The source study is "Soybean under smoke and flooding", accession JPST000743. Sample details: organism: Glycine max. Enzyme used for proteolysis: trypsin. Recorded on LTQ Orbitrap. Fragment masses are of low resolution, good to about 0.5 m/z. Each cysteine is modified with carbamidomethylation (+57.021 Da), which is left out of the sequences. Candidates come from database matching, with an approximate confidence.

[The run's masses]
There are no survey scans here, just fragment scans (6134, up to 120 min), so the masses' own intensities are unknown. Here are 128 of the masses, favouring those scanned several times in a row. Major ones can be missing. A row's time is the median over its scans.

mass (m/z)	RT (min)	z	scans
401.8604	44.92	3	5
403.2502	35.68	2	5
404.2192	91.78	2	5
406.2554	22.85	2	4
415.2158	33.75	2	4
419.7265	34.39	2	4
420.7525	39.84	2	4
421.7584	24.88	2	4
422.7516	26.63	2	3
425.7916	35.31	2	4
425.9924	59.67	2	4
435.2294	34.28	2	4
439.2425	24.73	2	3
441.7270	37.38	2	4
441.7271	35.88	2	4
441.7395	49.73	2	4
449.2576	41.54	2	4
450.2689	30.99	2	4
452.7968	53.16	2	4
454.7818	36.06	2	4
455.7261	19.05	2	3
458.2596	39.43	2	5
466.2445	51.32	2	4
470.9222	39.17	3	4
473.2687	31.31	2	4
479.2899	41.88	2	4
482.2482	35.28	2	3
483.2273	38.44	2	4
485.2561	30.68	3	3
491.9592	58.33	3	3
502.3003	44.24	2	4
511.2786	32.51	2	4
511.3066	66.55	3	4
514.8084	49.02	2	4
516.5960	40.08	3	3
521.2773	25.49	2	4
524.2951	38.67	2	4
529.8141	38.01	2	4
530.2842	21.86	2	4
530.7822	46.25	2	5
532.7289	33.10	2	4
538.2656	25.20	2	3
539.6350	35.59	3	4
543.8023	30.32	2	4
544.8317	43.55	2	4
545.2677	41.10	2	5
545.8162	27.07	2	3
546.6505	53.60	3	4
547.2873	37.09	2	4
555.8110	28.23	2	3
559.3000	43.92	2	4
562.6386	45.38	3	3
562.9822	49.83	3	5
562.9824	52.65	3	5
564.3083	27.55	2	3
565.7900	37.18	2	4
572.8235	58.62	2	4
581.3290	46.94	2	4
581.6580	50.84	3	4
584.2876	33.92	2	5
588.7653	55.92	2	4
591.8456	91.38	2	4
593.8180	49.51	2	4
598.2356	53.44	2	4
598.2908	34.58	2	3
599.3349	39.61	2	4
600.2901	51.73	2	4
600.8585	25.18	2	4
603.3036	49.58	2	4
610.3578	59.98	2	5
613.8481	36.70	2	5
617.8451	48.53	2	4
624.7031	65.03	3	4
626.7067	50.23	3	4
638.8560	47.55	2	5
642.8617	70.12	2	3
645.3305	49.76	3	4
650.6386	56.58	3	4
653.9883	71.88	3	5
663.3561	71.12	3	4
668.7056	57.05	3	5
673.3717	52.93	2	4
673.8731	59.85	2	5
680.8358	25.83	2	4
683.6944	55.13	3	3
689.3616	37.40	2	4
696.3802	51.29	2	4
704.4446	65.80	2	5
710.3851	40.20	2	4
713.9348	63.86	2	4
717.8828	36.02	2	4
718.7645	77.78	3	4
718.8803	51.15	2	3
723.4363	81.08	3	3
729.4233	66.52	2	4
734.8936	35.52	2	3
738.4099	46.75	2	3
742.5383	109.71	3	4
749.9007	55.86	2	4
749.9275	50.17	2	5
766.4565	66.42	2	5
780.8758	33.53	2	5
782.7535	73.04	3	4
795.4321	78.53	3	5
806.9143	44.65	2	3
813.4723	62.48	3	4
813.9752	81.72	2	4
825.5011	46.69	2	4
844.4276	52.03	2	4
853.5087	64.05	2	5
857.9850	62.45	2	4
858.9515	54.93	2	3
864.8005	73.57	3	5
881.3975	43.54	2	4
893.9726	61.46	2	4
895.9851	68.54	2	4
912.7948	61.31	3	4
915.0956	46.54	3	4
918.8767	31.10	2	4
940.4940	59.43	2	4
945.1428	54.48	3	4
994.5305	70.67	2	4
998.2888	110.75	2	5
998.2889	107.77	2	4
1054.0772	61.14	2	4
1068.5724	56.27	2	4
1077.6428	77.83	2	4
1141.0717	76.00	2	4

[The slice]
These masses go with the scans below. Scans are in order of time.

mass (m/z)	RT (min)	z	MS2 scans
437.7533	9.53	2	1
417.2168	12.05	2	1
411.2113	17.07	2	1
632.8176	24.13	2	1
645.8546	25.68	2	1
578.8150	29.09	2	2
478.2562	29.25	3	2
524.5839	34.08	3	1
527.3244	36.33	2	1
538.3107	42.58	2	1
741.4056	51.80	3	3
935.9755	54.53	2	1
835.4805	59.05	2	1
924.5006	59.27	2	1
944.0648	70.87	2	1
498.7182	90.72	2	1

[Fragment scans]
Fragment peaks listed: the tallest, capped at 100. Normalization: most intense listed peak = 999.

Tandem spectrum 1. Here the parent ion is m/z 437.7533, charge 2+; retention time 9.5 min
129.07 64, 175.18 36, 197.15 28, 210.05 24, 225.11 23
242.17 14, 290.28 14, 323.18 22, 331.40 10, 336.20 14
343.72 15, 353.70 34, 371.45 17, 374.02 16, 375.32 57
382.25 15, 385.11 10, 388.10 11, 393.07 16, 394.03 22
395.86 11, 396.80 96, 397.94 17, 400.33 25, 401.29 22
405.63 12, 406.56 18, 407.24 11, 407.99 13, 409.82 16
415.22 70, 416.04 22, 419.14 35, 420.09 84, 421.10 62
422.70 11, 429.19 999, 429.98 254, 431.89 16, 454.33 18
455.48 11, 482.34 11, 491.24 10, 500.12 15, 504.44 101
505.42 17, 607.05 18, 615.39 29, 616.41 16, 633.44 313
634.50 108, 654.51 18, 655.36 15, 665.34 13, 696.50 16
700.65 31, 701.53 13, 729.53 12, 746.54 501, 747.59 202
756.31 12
Interpretation: KLEETVR [0.98]
Peak annotations:
y1 175.18
y3 375.32
y4 504.44
y5 633.44
y6 746.54
y5-H2O 615.39
precursor-H2O²⁺ 429.19
y4+i 505.42
y5+i 634.50
y6+i 747.59

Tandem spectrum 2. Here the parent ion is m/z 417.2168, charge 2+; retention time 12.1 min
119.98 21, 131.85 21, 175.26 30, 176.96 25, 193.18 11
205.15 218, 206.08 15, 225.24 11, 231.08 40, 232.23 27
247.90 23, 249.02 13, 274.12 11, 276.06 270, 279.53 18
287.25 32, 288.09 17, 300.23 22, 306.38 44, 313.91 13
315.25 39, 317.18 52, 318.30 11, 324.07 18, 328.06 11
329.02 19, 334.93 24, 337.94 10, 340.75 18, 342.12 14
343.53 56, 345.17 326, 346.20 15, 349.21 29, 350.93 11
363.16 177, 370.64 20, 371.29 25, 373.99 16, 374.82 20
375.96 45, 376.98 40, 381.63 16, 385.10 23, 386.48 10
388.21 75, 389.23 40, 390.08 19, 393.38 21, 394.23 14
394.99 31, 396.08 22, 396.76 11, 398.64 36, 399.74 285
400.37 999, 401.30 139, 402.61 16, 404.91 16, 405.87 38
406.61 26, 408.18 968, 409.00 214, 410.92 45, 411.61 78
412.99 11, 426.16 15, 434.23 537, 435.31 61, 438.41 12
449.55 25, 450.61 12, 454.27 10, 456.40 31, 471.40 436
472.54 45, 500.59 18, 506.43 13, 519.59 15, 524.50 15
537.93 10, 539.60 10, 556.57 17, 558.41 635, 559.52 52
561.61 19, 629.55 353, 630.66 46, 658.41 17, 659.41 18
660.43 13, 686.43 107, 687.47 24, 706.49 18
Interpretation: FGASAPAGR [0.99]
Peak annotations:
y1 175.26
y4 400.37
y5 471.40
y6 558.41
y7 629.55
y8 686.43
b2 205.15
b3 276.06
b4 363.16
b5 434.23
b4-H2O 345.17
precursor-H2O²⁺ 408.18
y4+i 401.30
b5+i 435.31
y5+i 472.54
y6+i 559.52
y7+i 630.66
y8+i 687.47

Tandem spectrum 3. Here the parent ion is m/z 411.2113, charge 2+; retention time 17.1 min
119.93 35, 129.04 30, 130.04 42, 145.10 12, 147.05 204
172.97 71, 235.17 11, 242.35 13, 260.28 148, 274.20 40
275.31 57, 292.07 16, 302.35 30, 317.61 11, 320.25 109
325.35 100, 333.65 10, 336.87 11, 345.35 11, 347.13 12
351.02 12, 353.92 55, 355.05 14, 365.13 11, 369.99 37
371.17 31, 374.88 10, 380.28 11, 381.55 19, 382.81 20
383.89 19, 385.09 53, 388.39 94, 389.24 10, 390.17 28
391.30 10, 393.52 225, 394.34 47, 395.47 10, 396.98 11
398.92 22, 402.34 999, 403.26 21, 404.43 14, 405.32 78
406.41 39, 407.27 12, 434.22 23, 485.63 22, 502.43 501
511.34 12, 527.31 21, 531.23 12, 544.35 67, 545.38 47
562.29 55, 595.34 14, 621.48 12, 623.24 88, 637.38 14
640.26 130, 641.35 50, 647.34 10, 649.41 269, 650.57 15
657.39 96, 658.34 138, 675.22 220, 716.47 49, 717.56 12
Interpretation: DGFNQIK [0.99]
Peak annotations:
y1 147.05
y2 260.28
y3 388.39
y4 502.43
y5 649.41
y5²⁺ 325.35
y6²⁺ 353.92
b2 172.97
b3 320.25
b4 434.22
b5 562.29
b6 675.22
b3-H2O 302.35
b5-H2O 544.35
b6-H2O 657.39
b6-NH3 658.34
precursor-H2O²⁺ 402.34
y3+i 389.24
y5+i 650.57

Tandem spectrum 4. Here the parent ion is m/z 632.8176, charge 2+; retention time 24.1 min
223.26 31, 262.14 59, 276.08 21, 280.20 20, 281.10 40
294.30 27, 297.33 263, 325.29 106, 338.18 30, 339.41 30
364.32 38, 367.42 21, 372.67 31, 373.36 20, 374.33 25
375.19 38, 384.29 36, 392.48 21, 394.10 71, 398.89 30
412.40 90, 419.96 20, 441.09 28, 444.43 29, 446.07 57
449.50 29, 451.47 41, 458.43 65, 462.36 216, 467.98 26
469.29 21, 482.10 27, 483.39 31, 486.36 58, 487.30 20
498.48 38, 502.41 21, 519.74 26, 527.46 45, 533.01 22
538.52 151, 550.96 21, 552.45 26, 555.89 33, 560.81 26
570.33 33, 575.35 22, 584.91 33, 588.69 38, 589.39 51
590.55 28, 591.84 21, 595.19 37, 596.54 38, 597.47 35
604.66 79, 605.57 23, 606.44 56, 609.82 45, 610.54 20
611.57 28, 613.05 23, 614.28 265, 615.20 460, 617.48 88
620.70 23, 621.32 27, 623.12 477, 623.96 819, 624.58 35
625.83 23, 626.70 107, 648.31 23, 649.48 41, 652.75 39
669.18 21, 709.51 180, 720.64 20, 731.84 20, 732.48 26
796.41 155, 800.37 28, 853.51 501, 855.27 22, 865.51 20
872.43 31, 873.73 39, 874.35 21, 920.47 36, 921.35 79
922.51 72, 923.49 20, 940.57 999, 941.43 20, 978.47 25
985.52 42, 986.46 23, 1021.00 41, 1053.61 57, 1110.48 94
Interpretation: GPGLSGSGNYLSR [0.99]
Peak annotations:
y2 262.14
y3 375.19
y4 538.52
y6 709.51
y7 796.41
y8 853.51
y9 940.57
y10 1053.61
y11 1110.48
b4 325.29
b5 412.40
b6 469.29
b10-H2O 872.43
b11-H2O 985.52
a4 297.33
a5 384.29
precursor-H2O²⁺ 623.96
y9+i 941.43

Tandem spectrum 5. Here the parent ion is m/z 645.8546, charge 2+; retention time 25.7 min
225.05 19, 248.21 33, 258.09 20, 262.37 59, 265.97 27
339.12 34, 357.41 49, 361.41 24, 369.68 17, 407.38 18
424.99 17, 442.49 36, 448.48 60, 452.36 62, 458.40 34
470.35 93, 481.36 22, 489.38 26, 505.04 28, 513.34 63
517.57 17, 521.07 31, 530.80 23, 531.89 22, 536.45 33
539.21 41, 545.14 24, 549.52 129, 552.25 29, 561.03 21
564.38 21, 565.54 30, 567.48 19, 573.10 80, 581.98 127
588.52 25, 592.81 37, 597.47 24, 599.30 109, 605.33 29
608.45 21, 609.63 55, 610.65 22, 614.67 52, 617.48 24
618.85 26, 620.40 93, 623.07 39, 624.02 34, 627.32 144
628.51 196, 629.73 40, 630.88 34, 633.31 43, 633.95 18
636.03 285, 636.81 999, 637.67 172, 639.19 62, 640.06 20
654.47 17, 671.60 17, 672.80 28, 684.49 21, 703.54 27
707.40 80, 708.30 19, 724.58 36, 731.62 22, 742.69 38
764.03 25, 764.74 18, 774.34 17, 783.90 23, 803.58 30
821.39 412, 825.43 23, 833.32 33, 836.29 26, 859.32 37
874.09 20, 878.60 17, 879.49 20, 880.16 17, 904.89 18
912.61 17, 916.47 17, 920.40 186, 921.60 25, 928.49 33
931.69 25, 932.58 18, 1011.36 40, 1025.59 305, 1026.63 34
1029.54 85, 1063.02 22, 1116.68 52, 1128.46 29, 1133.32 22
Interpretation: IGSLVNSATSVSR [0.99]
Peak annotations:
y2 262.37
y3 361.41
y4 448.48
y5 549.52
y6 620.40
y7 707.40
y8 821.39
y9 920.40
b5 470.35
b11 1029.54
b12 1116.68
b5-H2O 452.36
b9-H2O 825.43
precursor-H2O²⁺ 636.81
y7+i 708.30

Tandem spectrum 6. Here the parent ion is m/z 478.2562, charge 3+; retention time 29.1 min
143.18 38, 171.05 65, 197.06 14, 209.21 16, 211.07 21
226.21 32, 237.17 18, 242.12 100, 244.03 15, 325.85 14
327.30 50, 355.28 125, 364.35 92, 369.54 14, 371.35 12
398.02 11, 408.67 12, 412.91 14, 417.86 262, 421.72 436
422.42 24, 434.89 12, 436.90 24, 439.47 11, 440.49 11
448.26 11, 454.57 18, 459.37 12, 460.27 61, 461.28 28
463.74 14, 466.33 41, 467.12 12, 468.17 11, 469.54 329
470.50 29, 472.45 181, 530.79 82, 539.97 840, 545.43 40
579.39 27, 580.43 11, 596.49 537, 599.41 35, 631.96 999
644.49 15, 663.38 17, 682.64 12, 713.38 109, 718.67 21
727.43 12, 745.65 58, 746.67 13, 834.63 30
Interpretation: GLAIEDPSAPHGLR [0.99]
Peak annotations:
y5 579.39
y8 834.63
y8²⁺ 417.86
y10²⁺ 539.97
y11²⁺ 596.49
y12²⁺ 631.96
y12³⁺ 421.72
b2 171.05
b3 242.12
b4 355.28
b6 599.41
y10-H2O²⁺ 530.79
a2 143.18
precursor-H2O³⁺ 472.45
y5+i 580.43

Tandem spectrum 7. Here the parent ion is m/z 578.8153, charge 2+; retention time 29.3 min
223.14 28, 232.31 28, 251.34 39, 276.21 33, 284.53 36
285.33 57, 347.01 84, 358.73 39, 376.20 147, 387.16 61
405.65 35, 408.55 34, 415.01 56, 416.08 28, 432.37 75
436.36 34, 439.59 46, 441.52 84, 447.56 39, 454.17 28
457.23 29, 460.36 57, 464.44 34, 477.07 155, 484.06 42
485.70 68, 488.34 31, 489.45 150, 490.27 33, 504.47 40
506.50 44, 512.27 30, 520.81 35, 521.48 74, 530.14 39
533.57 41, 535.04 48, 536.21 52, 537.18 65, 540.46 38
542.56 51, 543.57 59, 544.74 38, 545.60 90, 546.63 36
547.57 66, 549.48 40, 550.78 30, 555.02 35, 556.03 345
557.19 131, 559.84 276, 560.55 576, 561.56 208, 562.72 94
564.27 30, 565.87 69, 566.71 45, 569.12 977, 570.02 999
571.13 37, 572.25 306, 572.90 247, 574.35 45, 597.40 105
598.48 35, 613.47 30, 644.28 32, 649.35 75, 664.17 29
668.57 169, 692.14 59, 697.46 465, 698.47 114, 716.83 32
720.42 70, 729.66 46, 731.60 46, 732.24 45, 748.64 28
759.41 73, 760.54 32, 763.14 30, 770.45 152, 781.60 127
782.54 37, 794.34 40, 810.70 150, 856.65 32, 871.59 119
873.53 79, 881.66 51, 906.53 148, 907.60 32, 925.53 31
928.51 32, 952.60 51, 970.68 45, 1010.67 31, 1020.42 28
Interpretation: GFAALHAIGSGR [0.99]
Peak annotations:
y2 232.31
y4 376.20
y5 489.45
y6 560.55
y7 697.46
y8 810.70
y9 881.66
y9²⁺ 441.52
y10 952.60
y10²⁺ 477.07
b3 276.21
b5 460.36
b6 597.40
b7 668.57
b8 781.60
b10 925.53
precursor-H2O²⁺ 570.02
y5+i 490.27
y6+i 561.56
b6+i 598.48
y7+i 698.47
b8+i 782.54

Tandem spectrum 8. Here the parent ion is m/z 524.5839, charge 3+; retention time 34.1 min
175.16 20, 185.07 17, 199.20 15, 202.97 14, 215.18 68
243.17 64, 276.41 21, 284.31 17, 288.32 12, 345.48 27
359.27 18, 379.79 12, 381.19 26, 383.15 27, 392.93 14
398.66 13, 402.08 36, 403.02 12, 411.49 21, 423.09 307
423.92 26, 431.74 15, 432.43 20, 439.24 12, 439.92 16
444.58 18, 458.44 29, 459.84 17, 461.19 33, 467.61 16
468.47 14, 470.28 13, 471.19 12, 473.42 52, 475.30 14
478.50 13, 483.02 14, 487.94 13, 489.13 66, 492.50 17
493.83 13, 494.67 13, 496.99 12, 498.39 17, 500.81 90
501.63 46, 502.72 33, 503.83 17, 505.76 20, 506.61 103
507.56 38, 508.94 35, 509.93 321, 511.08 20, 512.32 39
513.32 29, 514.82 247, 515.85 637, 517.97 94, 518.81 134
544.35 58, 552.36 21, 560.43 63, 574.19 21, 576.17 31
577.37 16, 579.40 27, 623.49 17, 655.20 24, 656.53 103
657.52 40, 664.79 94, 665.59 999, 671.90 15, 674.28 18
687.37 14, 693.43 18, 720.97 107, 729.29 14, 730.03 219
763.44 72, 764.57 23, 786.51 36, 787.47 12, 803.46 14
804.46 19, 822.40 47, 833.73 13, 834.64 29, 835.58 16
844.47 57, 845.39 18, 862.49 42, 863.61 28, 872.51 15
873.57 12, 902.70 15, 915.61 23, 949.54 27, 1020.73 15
Interpretation: LEGDHAYEIYSFK [0.99]
Peak annotations:
y3 381.19
y4 544.35
y7 949.54
y9²⁺ 579.40
y11²⁺ 665.59
y12²⁺ 730.03
b2 243.17
b5 552.36
b8 915.61
b8²⁺ 458.44
b9²⁺ 514.82
y11-H2O²⁺ 656.53
y12-H2O²⁺ 720.97
a2 215.18
precursor-H2O³⁺ 518.81

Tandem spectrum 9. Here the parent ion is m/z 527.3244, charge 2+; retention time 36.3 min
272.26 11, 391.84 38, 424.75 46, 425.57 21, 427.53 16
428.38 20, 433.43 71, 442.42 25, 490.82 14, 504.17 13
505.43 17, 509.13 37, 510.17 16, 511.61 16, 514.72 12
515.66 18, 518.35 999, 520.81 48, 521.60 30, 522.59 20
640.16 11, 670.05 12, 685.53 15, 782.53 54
Interpretation: IGTPVALNLR [0.90]
Peak annotations:
y7 782.53
y7²⁺ 391.84
y8²⁺ 442.42
y8-H2O²⁺ 433.43
precursor-H2O²⁺ 518.35

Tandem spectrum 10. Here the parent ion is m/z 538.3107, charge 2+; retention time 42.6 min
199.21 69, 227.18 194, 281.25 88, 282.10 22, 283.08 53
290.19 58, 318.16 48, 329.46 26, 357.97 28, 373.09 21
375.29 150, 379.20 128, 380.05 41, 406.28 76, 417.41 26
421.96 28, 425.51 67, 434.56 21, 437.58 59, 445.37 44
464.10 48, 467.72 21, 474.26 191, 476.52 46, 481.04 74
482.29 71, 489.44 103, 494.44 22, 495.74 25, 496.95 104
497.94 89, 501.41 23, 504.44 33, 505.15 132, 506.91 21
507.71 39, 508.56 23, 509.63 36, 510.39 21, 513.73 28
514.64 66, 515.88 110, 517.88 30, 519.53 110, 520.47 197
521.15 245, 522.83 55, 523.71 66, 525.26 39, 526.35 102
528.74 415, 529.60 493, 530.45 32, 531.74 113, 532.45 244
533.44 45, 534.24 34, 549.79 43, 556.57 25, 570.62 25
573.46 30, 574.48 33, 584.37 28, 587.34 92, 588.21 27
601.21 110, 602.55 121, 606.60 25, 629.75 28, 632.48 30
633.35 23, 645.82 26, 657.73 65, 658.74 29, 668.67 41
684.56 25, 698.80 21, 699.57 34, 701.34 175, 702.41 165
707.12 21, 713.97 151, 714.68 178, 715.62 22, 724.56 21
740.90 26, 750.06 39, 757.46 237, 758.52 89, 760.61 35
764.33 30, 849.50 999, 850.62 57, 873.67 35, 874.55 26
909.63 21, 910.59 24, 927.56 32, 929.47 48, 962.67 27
Interpretation: ILFDIVNNK [0.99]
Peak annotations:
y3 375.29
y4 474.26
y5 587.34
y6 702.41
y7 849.50
b2 227.18
b4 489.44
b6 701.34
b8 929.47
b5-H2O 584.37
a2 199.21
precursor-H2O²⁺ 529.60
y5+i 588.21
y7+i 850.62

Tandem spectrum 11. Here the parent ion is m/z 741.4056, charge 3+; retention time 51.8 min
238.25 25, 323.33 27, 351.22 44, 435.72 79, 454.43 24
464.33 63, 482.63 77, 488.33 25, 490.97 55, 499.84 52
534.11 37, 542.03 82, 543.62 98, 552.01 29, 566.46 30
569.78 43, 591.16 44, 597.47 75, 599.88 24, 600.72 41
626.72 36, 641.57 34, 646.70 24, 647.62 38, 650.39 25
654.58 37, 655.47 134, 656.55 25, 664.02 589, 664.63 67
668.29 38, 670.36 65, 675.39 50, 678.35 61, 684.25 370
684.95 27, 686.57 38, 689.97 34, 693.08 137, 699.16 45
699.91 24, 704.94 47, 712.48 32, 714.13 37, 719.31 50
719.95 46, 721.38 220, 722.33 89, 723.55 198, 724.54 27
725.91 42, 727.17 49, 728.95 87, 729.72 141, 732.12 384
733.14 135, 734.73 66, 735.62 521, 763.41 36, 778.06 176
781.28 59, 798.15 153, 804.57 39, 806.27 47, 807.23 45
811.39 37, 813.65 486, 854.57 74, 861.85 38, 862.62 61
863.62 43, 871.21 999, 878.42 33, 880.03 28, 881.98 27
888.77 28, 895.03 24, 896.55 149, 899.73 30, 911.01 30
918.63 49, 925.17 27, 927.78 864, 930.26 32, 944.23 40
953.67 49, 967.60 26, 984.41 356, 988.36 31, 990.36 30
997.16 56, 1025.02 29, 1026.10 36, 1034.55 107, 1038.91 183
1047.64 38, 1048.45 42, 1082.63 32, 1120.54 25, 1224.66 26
Interpretation: no confident match

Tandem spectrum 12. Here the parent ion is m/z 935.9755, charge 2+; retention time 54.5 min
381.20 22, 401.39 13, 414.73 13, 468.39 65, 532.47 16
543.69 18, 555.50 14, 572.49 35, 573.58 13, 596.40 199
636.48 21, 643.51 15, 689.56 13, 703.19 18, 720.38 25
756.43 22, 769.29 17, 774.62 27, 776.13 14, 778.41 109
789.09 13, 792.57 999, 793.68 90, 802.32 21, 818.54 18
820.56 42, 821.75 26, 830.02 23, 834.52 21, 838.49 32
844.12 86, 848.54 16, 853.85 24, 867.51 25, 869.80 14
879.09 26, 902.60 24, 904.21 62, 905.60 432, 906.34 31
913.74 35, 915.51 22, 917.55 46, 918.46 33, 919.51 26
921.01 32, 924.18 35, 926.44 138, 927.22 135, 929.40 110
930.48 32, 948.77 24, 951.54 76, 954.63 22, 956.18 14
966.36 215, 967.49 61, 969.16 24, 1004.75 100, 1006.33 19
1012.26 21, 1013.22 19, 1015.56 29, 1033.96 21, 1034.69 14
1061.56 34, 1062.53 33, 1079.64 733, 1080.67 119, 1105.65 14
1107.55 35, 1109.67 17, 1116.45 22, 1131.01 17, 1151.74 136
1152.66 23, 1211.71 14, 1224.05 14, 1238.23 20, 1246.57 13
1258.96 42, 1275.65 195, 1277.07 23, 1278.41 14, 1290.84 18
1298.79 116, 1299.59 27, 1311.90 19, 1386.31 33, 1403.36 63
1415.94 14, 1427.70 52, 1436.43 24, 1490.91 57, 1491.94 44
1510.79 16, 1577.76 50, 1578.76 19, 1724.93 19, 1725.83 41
Interpretation: LAMQEFM(ox)VLPVGASSFK [0.99]
Peak annotations:
y3 381.20
y4 468.39
y6 596.40
y8 792.57
y9 905.60
y10 1004.75
y11 1151.74
y12 1298.79
y13 1427.70
y14²⁺ 778.41
y15²⁺ 844.12
b6 720.38
b7 867.51
b8 966.36
b9 1079.64
b11 1275.65
b14 1490.91
b15 1577.76
y8-H2O 774.62
b9-H2O 1061.56
y8+i 793.68
b8+i 967.49
b9+i 1080.67
y11+i 1152.66
b14+i 1491.94
b15+i 1578.76

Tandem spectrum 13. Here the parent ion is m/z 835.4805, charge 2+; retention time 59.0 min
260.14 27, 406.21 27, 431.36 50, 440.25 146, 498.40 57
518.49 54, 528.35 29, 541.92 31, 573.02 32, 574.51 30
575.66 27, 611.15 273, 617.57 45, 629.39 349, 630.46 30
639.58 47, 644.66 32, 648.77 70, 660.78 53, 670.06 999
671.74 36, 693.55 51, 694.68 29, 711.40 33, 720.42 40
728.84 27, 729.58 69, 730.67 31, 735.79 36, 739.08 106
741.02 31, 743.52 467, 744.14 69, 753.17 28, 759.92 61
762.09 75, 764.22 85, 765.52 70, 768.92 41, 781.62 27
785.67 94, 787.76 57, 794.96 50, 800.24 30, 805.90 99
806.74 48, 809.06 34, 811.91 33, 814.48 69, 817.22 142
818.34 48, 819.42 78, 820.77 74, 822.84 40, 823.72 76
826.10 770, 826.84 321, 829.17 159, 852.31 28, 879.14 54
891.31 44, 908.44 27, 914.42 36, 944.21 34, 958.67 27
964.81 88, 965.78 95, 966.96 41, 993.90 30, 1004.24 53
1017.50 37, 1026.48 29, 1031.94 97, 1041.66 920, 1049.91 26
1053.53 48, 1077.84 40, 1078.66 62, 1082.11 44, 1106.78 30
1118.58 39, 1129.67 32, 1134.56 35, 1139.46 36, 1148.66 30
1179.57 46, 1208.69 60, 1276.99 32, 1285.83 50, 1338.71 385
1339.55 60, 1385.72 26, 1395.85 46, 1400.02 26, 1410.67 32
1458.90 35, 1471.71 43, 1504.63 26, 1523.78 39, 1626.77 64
Interpretation: ALFPTVPDLVVSGINK [0.98]
Peak annotations:
y4 431.36
y8 829.17
y10 1041.66
y13 1338.71
y13²⁺ 670.06
y14²⁺ 743.52
b6 629.39
b10 1053.53
b15 1523.78
b6-H2O 611.15
b11-H2O 1134.56
precursor-H2O²⁺ 826.10
b6+i 630.46
y13+i 1339.55

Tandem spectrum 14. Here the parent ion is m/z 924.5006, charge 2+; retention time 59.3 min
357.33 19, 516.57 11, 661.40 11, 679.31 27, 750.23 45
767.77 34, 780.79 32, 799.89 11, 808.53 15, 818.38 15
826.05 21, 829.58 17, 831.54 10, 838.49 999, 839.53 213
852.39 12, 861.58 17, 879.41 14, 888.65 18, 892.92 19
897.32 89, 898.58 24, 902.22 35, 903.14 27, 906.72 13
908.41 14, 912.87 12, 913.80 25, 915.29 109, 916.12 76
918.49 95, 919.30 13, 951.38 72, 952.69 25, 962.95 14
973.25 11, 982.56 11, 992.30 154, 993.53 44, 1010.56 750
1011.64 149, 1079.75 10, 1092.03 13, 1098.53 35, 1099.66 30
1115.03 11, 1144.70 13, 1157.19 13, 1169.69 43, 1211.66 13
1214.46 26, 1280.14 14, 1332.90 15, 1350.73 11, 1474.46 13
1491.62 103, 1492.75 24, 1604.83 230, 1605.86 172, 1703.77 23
Interpretation: VLSDTYAFIPPTWIPK [0.50]; VISDTYAFIPPTWIPK [0.50]
Mass alone cannot separate the I and L versions.
Peak annotations (top candidate):
y7 838.49
y8 951.38
y9 1098.53
y10 1169.69
b6 679.31
b7 750.23
b8 897.32
b9 1010.56
b13 1491.62
b14 1604.83
b9-H2O 992.30
precursor-H2O²⁺ 915.29
y7+i 839.53
b9+i 1011.64
y9+i 1099.66
b13+i 1492.75
b14+i 1605.86

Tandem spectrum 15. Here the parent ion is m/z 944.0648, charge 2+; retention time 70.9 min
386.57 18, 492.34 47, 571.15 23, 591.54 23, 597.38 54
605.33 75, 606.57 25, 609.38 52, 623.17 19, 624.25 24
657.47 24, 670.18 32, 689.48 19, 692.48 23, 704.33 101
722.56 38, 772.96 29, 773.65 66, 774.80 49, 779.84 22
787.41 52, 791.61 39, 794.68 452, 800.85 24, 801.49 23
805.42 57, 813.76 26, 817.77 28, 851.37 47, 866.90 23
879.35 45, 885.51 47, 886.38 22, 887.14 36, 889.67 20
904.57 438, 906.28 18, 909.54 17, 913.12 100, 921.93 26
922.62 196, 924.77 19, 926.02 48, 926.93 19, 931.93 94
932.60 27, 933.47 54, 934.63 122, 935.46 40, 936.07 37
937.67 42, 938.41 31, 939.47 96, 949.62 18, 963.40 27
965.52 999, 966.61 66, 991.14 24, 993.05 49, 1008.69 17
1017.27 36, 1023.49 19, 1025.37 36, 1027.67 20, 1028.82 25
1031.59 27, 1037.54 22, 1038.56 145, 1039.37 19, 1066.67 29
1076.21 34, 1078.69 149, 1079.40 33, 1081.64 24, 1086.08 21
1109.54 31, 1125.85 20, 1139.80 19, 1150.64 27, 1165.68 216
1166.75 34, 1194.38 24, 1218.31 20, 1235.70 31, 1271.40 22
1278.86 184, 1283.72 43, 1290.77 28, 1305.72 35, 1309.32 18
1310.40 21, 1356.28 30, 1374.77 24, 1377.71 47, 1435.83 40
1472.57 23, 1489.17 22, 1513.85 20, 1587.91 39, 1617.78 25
Interpretation: VSIPLVLSLPATVYSLSK [0.90]
Peak annotations:
y5 597.38
y9 965.52
y10 1078.69
y11 1165.68
y12 1278.86
y15 1587.91
y15²⁺ 794.68
b6 609.38
b7 722.56
b9 922.62
b13 1290.77
b5-H2O 492.34
b8-H2O 791.61
b9-H2O 904.57
b14-H2O 1435.83
precursor-H2O²⁺ 934.63
y9+i 966.61
y11+i 1166.75

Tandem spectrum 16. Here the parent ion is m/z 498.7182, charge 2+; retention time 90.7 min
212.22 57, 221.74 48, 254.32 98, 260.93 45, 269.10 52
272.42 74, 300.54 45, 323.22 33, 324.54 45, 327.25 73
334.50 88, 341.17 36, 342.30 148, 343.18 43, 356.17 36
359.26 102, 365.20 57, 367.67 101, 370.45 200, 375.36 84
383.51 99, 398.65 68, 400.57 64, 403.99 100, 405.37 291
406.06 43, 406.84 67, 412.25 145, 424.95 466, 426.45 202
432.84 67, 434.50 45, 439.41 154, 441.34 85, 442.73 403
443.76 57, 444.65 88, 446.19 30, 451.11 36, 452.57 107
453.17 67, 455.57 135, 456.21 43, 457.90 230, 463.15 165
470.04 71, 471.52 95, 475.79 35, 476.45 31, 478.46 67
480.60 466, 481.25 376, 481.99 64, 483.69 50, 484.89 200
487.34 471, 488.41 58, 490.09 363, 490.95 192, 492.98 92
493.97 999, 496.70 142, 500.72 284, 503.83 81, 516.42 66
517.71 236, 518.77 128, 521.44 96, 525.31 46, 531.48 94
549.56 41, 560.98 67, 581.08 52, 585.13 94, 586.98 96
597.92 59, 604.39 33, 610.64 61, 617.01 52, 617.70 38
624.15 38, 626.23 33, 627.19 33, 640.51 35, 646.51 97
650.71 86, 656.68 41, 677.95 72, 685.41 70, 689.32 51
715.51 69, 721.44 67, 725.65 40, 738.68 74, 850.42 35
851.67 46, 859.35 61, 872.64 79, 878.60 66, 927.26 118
Interpretation: no reliable match

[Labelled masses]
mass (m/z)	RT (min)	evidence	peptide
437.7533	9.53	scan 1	KLEETVR
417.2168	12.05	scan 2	FGASAPAGR
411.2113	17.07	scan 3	DGFNQIK
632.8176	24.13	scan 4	GPGLSGSGNYLSR
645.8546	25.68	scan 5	IGSLVNSATSVSR
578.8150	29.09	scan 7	GFAALHAIGSGR
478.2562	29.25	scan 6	GLAIEDPSAPHGLR
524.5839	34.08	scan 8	LEGDHAYEIYSFK
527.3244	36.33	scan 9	IGTPVALNLR
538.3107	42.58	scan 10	ILFDIVNNK
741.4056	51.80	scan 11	unassigned
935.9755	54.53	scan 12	LAMQEFM(ox)VLPVGASSFK
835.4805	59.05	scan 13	ALFPTVPDLVVSGINK
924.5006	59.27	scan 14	VLSDTYAFIPPTWIPK (I or L uncertain)
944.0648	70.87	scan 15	VSIPLVLSLPATVYSLSK
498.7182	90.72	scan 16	unassigned